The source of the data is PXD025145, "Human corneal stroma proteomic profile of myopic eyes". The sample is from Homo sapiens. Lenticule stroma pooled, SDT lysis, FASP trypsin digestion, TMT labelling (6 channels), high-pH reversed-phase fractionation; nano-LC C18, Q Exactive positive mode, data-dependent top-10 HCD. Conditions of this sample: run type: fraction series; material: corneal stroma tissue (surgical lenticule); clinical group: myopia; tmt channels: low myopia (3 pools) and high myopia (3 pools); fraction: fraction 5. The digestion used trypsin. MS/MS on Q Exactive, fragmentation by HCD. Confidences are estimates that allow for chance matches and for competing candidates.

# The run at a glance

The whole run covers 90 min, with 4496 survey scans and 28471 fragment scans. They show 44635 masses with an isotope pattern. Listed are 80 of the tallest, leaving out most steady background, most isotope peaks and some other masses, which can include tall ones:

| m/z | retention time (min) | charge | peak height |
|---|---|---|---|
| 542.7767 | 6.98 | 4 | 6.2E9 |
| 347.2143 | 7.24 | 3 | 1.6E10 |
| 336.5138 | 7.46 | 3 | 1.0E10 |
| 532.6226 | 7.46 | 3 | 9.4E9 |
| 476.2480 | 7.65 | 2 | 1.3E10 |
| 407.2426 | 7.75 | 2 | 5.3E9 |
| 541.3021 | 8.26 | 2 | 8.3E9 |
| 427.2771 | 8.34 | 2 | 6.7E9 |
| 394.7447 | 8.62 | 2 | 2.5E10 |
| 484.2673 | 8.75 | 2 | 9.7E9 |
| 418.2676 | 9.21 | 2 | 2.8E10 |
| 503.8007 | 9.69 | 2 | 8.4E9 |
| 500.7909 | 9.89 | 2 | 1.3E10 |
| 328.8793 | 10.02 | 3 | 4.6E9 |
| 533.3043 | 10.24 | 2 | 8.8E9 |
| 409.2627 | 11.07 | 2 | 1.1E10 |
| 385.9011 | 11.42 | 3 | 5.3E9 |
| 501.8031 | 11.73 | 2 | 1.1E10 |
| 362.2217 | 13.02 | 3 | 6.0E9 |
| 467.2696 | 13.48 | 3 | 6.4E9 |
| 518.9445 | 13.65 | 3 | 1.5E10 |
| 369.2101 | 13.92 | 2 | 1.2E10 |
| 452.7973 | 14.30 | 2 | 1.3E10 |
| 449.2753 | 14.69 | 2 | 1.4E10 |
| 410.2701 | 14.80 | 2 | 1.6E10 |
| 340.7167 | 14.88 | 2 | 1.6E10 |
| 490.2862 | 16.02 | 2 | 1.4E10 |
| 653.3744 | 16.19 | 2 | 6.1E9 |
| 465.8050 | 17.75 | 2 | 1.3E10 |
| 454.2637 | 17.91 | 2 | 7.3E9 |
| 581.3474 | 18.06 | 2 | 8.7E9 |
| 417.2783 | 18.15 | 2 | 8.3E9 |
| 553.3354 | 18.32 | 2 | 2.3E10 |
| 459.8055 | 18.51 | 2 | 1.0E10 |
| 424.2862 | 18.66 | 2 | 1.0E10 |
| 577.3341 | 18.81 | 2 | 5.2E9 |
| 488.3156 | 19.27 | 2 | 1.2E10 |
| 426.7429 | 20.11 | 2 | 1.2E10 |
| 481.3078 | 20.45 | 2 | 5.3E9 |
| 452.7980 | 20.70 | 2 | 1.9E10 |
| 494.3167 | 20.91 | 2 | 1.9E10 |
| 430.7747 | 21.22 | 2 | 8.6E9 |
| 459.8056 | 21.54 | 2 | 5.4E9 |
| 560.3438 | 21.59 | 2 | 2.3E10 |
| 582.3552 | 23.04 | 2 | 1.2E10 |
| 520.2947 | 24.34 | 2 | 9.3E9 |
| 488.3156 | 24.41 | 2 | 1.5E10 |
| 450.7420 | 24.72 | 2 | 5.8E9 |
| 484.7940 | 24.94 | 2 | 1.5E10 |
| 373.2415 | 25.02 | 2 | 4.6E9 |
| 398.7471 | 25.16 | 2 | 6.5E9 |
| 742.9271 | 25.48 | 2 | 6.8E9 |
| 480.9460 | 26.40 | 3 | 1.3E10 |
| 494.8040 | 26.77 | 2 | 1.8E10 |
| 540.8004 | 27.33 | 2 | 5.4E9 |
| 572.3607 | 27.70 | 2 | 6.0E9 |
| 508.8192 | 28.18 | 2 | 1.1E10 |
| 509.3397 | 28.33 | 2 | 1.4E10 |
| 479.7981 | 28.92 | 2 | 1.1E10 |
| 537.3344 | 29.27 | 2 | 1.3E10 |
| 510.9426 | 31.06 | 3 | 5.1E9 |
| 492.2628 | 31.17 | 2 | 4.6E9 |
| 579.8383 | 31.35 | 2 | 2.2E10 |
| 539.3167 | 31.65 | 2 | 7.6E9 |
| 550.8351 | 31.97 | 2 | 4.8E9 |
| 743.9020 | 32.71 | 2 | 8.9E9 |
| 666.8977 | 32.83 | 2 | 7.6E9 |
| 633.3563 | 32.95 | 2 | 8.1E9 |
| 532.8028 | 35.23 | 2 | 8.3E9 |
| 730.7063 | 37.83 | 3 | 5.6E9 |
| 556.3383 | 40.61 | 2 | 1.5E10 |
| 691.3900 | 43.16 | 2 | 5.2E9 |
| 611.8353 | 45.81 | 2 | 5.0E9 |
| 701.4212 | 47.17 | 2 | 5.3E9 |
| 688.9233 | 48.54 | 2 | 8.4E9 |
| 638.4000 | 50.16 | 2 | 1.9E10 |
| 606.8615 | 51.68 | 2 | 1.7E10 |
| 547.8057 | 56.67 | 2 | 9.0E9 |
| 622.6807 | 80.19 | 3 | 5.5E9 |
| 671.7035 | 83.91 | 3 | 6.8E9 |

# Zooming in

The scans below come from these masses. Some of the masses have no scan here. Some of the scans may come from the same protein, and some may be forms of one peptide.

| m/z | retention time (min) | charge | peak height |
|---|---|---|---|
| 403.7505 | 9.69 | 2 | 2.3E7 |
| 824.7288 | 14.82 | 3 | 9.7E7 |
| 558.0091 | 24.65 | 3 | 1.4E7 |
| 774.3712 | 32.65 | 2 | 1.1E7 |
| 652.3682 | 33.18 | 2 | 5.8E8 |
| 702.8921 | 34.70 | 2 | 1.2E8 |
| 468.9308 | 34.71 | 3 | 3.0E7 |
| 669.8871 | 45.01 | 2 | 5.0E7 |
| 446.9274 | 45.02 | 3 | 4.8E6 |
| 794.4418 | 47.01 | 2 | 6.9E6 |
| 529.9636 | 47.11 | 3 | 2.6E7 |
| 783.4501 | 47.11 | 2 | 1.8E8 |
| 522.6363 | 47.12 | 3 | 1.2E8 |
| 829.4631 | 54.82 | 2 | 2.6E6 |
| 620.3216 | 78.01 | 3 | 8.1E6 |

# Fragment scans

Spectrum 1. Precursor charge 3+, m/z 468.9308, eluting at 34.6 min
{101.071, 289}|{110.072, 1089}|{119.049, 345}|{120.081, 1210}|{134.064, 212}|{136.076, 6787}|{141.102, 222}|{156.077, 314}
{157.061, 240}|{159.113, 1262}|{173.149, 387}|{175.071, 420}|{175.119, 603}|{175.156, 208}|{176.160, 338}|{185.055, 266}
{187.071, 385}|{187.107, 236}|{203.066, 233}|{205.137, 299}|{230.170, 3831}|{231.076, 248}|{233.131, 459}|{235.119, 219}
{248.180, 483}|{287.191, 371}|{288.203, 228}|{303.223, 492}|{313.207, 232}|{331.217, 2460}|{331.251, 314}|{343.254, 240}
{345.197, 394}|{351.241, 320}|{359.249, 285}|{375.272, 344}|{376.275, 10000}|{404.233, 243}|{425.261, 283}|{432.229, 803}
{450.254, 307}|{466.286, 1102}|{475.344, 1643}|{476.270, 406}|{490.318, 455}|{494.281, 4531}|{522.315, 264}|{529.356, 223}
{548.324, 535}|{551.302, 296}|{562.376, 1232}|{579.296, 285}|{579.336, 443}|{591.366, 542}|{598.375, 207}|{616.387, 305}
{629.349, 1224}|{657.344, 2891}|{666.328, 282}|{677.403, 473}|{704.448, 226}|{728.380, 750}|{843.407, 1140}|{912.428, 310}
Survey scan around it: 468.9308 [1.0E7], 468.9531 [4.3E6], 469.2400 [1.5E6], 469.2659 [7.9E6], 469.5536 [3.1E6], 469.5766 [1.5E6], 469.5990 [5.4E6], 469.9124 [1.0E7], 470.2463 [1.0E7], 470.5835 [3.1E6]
Leading candidate: (+229.16)-TYYADSVK(+229.16)
Posterior probability: 0.99
Not ruled out: none
Source protein: Immunoglobulin alpha-2 heavy chain (P0DOX2) (or a close relative)
Interpreted peaks: immonium Y at 136.076, int. SV-28 at 159.113, int. DS-28 at 175.071, int. DS-18 at 185.055, int. AD at 187.071, int. SV at 187.107, int. DS at 203.066, tag ion at 230.170, a1 at 303.223, b1 at 331.217, y1-17 at 359.249, y1 at 376.275, a2 at 466.286, y2 at 475.344, b2-18 at 476.270, b2 at 494.281, y3 at 562.376, a3 at 629.349, b3 at 657.344, y4 at 677.403, b4 at 728.380, b5 at 843.407, b6-18 at 912.428

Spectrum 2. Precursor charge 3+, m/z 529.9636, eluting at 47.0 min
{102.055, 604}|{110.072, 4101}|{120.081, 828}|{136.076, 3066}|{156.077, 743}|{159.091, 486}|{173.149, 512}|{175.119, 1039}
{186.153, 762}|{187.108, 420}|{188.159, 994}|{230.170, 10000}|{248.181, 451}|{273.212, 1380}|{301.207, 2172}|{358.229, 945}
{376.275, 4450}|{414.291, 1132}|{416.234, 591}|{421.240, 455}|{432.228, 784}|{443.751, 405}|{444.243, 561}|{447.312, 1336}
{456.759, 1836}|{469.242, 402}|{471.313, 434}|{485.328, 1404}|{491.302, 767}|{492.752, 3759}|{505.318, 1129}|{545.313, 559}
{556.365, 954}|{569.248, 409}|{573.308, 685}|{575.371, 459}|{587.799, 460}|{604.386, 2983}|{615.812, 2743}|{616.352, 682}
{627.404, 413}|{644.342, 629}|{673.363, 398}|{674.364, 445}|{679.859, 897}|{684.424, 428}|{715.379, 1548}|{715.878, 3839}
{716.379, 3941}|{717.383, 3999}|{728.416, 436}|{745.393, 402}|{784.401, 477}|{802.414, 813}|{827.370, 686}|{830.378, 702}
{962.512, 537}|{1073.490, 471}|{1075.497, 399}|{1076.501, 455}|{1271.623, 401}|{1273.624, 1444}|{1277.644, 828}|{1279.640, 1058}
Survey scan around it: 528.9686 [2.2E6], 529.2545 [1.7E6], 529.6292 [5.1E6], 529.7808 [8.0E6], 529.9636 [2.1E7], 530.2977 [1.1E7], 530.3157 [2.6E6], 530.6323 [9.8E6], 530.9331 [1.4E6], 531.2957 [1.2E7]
Leading candidate: (+229.16)-ALAAAGYDVEK(+229.16) plus a sodium ion in place of a proton (+21.982 Da), site not determined
Posterior probability: 0.90
Not ruled out: none
Source protein: Histone H1.4 (H1-4, P10412) (or a close relative)
Interpreted peaks: immonium E at 102.055, immonium Y at 136.076, tag ion at 230.170, a1 at 273.212, b1 at 301.207, y1 at 376.275, b2 at 414.291, b3 at 485.328, y2 at 505.318, b4 at 556.365, y9^2+ at 587.799, y3 at 604.386, b5 at 627.404, y10^2+ at 644.342, b6 at 684.424

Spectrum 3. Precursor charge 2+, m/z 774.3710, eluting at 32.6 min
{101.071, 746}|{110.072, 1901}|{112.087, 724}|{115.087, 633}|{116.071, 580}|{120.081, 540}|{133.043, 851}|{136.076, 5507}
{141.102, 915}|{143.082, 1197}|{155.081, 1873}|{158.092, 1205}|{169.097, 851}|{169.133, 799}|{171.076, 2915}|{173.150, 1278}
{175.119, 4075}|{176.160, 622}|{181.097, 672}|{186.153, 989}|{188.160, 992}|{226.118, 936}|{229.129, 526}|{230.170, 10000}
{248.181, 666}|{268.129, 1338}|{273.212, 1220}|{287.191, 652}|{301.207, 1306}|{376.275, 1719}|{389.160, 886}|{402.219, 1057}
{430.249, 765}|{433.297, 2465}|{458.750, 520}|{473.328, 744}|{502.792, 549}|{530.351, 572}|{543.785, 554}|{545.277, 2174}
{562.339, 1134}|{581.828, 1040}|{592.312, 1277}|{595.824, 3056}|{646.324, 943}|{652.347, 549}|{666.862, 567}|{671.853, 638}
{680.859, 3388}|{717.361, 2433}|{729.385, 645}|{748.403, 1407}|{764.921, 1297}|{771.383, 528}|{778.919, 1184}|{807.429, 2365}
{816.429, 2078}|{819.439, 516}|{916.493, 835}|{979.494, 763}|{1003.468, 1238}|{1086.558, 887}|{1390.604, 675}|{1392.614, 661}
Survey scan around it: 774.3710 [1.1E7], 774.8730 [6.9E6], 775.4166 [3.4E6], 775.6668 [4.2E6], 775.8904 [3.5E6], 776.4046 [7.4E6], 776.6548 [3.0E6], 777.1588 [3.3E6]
Leading candidate: (+229.16)-AEDTAVYYC(+57.02)AR
Posterior probability: 0.99
Not ruled out: none
Source protein: Immunoglobulin alpha-2 heavy chain (P0DOX2) (or a close relative)
Interpreted peaks: immonium R-17 at 112.087, immonium C(cam) at 133.043, immonium Y at 136.076, y1-17 at 158.092, y1 at 175.119, y2-17 at 229.129, tag ion at 230.170, a1 at 273.212, b1 at 301.207, y3-17 at 389.160, b2 at 430.249, b3 at 545.277, b4 at 646.324, b5 at 717.361, b6 at 816.429, b7 at 979.494, y8 at 1003.468

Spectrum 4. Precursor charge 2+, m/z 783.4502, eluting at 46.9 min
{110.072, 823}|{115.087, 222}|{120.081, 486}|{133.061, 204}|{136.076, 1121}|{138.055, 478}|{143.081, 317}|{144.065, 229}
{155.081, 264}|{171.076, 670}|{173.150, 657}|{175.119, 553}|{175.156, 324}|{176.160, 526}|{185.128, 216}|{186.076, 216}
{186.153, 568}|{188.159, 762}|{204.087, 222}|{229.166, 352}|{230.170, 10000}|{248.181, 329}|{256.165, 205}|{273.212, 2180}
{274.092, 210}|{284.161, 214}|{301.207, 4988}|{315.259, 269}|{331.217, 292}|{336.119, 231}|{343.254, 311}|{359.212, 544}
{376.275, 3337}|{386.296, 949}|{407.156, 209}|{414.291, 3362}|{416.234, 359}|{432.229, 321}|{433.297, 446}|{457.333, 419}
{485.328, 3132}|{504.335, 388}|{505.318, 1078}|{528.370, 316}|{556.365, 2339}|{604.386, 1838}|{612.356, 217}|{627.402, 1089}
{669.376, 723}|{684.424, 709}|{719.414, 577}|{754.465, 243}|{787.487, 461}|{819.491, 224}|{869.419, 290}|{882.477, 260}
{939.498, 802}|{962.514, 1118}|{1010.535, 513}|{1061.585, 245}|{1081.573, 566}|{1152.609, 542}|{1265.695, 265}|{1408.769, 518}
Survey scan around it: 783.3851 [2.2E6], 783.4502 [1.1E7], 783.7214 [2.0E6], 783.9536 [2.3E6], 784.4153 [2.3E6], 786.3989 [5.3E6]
Against scan 2, the neutral mass is about 21.98 Da lighter. Recurring here: scan 2's b2, b3, b4, b5, b6, y1, y2 and y3.
Leading candidate: (+229.16)-ALAAAGYDVEK(+229.16)
Posterior probability: 0.99
Not ruled out: none
Source protein: Histone H1.4 (H1-4, P10412) (or a close relative)
Interpreted peaks: int. AA-28 at 115.087, immonium Y at 136.076, int. AA at 143.081, int. LA at 185.128, tag ion at 230.170, int. LAA at 256.165, a1 at 273.212, b1 at 301.207, int. GYD at 336.119, y1 at 376.275, a2 at 386.296, int. AGYD at 407.156, b2 at 414.291, a3 at 457.333, b3 at 485.328, y2 at 505.318, a4 at 528.370, b4 at 556.365, y3 at 604.386, b5 at 627.402, b6 at 684.424, y4 at 719.414, y5 at 882.477, y6 at 939.498, b8 at 962.514, y7 at 1010.535, b9 at 1061.585, y8 at 1081.573, y9 at 1152.609, y10 at 1265.695

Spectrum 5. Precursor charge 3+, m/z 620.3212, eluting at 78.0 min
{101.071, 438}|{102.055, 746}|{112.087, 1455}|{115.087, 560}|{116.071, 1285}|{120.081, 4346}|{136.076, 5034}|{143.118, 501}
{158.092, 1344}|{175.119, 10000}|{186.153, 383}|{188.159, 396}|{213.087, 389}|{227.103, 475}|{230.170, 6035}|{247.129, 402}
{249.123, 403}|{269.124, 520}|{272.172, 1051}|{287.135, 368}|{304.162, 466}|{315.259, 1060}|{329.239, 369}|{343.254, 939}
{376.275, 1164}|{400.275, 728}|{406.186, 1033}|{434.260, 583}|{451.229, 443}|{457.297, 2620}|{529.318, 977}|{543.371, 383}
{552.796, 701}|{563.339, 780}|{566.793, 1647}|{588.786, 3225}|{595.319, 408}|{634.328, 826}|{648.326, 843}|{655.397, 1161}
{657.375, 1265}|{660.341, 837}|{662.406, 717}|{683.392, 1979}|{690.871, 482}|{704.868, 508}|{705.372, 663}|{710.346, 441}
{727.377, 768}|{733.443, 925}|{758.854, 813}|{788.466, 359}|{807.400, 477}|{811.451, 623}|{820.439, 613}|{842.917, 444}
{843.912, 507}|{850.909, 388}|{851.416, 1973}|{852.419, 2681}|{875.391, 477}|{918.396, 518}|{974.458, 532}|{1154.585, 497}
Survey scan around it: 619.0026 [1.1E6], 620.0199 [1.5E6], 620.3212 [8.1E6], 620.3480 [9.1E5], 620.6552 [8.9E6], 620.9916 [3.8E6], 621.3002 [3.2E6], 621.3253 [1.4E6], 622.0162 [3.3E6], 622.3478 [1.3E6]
Leading candidate: (+229.16)-LGGPEAGLGEYLFER + a sodium ion in place of a proton (+21.982 Da) (site open)
Posterior probability: 0.90
Not ruled out: none
Source protein: Ferritin light chain (FTL, P02792)
Interpreted peaks: immonium E at 102.055, immonium R-17 at 112.087, immonium F at 120.081, immonium Y at 136.076, y1-17 at 158.092, y1 at 175.119, int. PE at 227.103, tag ion at 230.170, y2-17 at 287.135, y2 at 304.162, a1 at 315.259, b1 at 343.254, b2 at 400.275, y3 at 451.229, b3 at 457.297, y10^2+ at 588.786, a5 at 655.397, b5 at 683.392, y5-17 at 710.346, y5 at 727.377, y14^2+ at 758.854, b7 at 811.451, y7-17 at 918.396

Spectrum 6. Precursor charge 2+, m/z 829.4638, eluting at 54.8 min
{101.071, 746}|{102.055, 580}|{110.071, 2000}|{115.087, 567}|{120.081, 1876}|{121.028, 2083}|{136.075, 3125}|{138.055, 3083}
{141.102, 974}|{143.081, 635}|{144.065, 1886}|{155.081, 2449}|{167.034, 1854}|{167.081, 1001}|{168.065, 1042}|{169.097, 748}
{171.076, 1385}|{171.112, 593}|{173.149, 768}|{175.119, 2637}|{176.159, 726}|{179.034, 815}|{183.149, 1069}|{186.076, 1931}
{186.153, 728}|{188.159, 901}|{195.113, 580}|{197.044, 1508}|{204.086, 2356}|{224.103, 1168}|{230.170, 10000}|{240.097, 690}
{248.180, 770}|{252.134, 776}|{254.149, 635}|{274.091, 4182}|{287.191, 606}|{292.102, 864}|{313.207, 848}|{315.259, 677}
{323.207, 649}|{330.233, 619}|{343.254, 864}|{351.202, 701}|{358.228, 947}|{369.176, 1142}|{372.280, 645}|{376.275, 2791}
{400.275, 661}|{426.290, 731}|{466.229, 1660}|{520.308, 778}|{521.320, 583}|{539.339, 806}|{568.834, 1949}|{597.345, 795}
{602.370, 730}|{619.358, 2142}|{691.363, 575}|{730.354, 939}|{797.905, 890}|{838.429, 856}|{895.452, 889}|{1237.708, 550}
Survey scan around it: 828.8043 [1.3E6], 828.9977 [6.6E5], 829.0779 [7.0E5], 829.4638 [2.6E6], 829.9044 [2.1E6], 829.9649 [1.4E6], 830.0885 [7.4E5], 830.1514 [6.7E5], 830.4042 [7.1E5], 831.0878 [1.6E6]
Leading candidate: (+229.16)-QQEDYLLYK(+229.16)
Posterior probability: 0.90
Not ruled out: none
Source protein: Retinoic acid receptor responder protein 1 (RARRES1, P49788)
Interpreted peaks: immonium Q at 101.071, immonium E at 102.055, immonium Y at 136.075, tag ion at 230.170, a1 at 330.233, b1 at 358.228, y1 at 376.275, y2 at 539.339, b4 at 730.354

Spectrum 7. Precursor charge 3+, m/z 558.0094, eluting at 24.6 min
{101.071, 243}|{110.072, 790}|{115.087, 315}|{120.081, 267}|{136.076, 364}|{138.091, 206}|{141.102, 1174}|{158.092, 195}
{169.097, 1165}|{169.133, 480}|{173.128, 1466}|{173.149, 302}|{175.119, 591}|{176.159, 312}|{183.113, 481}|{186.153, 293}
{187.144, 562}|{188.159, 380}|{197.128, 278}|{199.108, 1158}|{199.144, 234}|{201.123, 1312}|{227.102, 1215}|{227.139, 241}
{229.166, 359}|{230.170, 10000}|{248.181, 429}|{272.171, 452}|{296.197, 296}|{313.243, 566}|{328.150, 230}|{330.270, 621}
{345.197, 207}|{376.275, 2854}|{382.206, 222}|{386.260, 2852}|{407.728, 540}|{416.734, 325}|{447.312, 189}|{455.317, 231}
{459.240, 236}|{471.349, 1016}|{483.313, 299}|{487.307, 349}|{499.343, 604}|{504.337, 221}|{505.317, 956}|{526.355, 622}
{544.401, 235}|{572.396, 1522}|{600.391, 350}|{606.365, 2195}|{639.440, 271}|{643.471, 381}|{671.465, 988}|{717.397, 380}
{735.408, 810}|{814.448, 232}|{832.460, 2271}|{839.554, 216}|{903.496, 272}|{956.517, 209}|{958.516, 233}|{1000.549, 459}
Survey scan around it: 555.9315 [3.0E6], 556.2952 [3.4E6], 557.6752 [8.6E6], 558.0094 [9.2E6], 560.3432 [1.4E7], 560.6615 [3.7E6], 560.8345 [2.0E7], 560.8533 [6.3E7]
Leading candidate: unassigned

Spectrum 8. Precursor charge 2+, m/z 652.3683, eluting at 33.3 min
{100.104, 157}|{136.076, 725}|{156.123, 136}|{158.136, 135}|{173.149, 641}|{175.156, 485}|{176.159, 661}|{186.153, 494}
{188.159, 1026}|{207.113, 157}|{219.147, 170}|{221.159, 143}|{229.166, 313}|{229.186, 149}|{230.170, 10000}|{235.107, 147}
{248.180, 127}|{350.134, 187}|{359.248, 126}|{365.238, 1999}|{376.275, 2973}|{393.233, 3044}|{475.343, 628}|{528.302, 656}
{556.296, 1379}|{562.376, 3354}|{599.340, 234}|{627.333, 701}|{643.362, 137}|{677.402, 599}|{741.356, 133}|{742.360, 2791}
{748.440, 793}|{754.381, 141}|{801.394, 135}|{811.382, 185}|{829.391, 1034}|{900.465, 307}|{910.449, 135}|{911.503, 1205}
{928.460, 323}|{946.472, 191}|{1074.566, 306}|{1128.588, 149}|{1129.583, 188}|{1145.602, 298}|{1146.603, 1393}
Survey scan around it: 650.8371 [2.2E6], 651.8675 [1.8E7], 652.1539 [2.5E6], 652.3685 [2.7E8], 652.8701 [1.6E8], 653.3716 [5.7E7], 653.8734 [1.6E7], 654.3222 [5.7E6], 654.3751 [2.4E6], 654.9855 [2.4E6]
Relative to scan 1, the neutral mass is about 101.05 Da lighter. The peaks in common include scan 1's y1, y2, y3 and y4. Moved by the same mass: that scan's b2 to 393.233 (b1 here), b3 to 556.296 (b2 here), b4 to 627.333 (b3 here), b5 to 742.360 (b4 here).
Leading candidate: (+229.16)-YYADSVK(+229.16)
Posterior probability: 0.99
Not ruled out: none
Source protein: Immunoglobulin alpha-2 heavy chain (P0DOX2) (or a close relative)
Interpreted peaks: immonium Y at 136.076, int. YA-28 at 207.113, tag ion at 230.170, int. YA at 235.107, int. YAD at 350.134, y1-17 at 359.248, a1 at 365.238, y1 at 376.275, b1 at 393.233, y2 at 475.343, a2 at 528.302, b2 at 556.296, y3 at 562.376, a3 at 599.340, b3 at 627.333, precursor-18^2+ at 643.362, y4 at 677.402, b4 at 742.360, y5 at 748.440, a5 at 801.394, b5-18 at 811.382, b5 at 829.391, a6 at 900.465, b6-18 at 910.449, y6 at 911.503, b6 at 928.460

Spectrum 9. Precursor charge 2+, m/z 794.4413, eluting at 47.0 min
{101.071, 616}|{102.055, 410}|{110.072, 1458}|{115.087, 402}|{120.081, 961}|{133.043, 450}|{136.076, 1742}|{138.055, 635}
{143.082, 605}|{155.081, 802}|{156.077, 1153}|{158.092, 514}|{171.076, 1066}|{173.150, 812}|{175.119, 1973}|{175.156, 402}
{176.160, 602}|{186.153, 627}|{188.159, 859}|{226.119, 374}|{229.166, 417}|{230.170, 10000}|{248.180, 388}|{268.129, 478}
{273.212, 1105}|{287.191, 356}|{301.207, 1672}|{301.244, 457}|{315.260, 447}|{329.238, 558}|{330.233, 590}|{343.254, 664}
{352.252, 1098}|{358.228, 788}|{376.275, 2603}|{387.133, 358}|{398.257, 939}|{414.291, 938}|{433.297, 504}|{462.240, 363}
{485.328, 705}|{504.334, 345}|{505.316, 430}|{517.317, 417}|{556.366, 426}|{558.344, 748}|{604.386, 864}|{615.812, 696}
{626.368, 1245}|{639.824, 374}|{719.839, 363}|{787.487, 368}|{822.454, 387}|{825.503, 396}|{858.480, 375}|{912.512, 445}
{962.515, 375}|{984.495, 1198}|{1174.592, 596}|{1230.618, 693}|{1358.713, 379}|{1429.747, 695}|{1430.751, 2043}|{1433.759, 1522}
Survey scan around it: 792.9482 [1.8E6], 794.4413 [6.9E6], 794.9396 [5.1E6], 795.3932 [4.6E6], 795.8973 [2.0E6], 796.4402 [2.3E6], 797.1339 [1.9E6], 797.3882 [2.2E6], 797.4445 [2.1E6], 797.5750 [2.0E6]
Same neutral mass as scan 2, in a different charge state and at about the same time. Recurring here: scan 2's b1, b2, b3, b4, y1, y2 and y3.
Leading candidate: (+229.16)-ALAAAGYDVEK(+229.16) with a sodium ion in place of a proton (+21.982 Da); the site is not settled
Posterior probability: 0.90
Not ruled out: none
Source protein: Histone H1.4 (H1-4, P10412) (or a close relative)
Interpreted peaks: immonium E at 102.055, immonium Y at 136.076, tag ion at 230.170, a1 at 273.212, b1 at 301.207, y1 at 376.275, b2 at 414.291, b3 at 485.328, y2 at 505.316, b4 at 556.366, y3 at 604.386, b8 at 984.495, y9 at 1174.592

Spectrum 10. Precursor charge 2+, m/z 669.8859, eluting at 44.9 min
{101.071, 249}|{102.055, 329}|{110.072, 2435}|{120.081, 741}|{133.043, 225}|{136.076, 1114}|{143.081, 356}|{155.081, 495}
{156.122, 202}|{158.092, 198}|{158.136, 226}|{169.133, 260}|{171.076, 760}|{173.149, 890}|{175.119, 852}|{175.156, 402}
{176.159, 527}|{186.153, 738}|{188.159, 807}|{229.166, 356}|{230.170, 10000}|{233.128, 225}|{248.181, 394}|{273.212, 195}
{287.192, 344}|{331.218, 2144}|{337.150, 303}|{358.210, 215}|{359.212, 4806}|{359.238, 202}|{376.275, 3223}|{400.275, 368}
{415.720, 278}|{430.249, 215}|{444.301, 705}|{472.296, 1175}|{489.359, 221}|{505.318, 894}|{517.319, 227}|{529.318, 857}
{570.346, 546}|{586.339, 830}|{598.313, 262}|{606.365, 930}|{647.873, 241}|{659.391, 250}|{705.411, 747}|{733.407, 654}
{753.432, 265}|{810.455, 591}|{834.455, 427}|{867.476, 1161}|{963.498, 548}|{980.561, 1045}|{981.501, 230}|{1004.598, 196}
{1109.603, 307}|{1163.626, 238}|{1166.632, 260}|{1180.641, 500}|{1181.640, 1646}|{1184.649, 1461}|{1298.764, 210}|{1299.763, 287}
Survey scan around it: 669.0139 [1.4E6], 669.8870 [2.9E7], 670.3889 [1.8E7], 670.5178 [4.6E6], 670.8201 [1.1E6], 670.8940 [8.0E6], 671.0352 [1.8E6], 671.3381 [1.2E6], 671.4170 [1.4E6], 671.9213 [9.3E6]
Leading candidate: (+229.16)-ELGGFTEK(+229.16)
Posterior probability: 0.99
Not ruled out: none
Source protein: Translocator protein (TSPO, P30536)
Interpreted peaks: immonium E at 102.055, immonium F at 120.081, tag ion at 230.170, a1 at 331.218, b1 at 359.212, y1 at 376.275, a2 at 444.301, b2 at 472.296, y2 at 505.318, b3 at 529.318, b4 at 586.339, y3 at 606.365, a5 at 705.411, b5 at 733.407, y4 at 753.432, y5 at 810.455, b6 at 834.455, y6 at 867.476, b7 at 963.498, y7 at 980.561

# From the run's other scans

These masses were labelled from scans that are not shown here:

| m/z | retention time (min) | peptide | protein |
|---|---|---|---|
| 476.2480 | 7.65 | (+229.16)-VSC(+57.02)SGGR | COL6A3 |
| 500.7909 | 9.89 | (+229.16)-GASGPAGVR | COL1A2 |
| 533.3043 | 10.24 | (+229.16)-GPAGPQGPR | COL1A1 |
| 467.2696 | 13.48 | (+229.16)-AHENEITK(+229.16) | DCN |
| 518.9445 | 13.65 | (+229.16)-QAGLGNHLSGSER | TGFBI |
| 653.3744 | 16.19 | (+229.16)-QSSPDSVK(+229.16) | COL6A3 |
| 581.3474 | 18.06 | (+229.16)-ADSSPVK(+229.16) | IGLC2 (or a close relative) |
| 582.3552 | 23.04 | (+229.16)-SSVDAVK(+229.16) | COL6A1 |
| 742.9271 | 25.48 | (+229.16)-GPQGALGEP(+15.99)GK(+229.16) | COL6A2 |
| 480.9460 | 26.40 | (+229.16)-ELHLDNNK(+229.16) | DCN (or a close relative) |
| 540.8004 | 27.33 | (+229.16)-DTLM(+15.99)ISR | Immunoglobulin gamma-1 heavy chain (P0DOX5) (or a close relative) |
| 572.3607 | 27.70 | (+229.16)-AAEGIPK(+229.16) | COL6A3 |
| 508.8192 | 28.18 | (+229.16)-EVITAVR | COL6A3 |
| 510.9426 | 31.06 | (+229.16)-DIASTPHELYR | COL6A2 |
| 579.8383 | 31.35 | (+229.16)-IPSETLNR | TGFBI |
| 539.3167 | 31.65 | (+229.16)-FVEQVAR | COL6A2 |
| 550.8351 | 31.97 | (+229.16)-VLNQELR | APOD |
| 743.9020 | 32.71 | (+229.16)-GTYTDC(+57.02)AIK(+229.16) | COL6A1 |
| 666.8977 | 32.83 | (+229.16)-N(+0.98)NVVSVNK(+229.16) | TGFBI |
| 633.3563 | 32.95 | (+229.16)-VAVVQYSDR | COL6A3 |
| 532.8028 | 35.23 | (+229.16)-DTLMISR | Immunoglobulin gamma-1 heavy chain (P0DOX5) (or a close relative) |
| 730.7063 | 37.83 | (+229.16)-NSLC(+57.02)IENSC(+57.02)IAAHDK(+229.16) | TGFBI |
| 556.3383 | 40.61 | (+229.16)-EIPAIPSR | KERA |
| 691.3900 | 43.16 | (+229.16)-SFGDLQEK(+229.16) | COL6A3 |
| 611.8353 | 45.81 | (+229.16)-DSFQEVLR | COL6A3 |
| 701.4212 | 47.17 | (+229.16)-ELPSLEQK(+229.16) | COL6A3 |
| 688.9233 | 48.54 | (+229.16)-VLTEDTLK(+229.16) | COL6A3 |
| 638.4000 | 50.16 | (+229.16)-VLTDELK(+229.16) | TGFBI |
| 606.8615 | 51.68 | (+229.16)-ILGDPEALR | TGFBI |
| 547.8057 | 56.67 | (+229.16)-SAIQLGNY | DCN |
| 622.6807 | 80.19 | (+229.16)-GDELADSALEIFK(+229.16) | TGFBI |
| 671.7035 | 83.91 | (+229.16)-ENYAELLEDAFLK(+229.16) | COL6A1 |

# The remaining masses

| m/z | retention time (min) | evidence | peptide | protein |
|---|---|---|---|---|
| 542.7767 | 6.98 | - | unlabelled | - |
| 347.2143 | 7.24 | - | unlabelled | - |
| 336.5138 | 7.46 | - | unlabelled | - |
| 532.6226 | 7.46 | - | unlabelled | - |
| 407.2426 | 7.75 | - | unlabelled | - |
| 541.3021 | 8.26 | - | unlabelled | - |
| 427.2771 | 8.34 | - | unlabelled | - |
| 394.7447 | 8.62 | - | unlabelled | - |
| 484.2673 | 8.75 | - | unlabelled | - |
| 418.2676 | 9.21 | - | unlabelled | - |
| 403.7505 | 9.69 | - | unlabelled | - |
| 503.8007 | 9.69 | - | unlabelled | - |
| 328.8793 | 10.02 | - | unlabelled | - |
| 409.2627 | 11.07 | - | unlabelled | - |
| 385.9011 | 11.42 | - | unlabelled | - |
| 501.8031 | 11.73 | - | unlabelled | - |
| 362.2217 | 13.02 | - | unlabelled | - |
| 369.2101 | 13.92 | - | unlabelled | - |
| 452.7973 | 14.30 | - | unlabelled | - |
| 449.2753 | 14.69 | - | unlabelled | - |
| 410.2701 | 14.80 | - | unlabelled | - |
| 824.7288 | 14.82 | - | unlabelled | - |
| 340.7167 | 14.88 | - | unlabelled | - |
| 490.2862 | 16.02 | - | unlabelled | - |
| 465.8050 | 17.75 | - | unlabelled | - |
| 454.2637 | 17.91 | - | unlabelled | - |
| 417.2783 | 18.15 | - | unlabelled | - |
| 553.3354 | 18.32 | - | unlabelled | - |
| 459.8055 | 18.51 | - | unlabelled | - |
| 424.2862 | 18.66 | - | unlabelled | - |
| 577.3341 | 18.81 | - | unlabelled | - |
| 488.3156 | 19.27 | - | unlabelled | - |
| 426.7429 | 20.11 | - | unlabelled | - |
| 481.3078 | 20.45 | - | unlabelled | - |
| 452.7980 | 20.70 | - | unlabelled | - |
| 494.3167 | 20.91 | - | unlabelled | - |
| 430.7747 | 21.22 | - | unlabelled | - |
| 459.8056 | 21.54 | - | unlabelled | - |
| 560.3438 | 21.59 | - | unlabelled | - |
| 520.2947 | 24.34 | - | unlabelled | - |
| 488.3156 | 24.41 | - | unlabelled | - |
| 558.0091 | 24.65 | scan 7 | unlabelled | - |
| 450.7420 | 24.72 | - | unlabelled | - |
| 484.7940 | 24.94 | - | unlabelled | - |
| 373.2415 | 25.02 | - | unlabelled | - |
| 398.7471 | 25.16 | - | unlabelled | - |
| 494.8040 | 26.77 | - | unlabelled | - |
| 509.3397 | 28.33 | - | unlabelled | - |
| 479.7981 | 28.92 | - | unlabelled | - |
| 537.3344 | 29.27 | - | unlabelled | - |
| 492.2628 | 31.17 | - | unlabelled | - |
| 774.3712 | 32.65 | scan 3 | (+229.16)-AEDTAVYYC(+57.02)AR | Immunoglobulin alpha-2 heavy chain (P0DOX2) (or a close relative) |
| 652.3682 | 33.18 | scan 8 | (+229.16)-YYADSVK(+229.16) | Immunoglobulin alpha-2 heavy chain (P0DOX2) (or a close relative) |
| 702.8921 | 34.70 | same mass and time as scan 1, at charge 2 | (+229.16)-TYYADSVK(+229.16) | Immunoglobulin alpha-2 heavy chain (P0DOX2) (or a close relative) |
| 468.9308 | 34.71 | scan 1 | (+229.16)-TYYADSVK(+229.16) | Immunoglobulin alpha-2 heavy chain (P0DOX2) (or a close relative) |
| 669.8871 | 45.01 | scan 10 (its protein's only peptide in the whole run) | (+229.16)-ELGGFTEK(+229.16) | TSPO (rests on one peptide) |
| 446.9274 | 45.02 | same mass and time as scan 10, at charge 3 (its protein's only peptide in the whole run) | (+229.16)-ELGGFTEK(+229.16) | TSPO (rests on one peptide) |
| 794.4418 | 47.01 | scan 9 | (+229.16)-ALAAAGYDVEK(+229.16) + a sodium ion in place of a proton (+21.982 Da) (site open) | H1-4 (or a close relative) |
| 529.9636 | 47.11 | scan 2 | (+229.16)-ALAAAGYDVEK(+229.16) and a sodium ion in place of a proton (+21.982 Da), position not fixed by the fragments | H1-4 (or a close relative) |
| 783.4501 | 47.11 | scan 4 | (+229.16)-ALAAAGYDVEK(+229.16) | H1-4 (or a close relative) |
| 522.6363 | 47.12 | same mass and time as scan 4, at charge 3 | (+229.16)-ALAAAGYDVEK(+229.16) | H1-4 (or a close relative) |
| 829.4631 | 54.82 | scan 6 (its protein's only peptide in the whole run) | (+229.16)-QQEDYLLYK(+229.16) | RARRES1 (rests on one peptide) |
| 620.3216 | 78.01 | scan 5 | (+229.16)-LGGPEAGLGEYLFER and a sodium ion in place of a proton (+21.982 Da), position not fixed by the fragments | FTL |

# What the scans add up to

- Scans 1, 3 and 8: 3 peptides of Immunoglobulin alpha-2 heavy chain (P0DOX2). These scans cover residues 57-64 and 87-97 of its 455 residues. Each could also come from a close relative.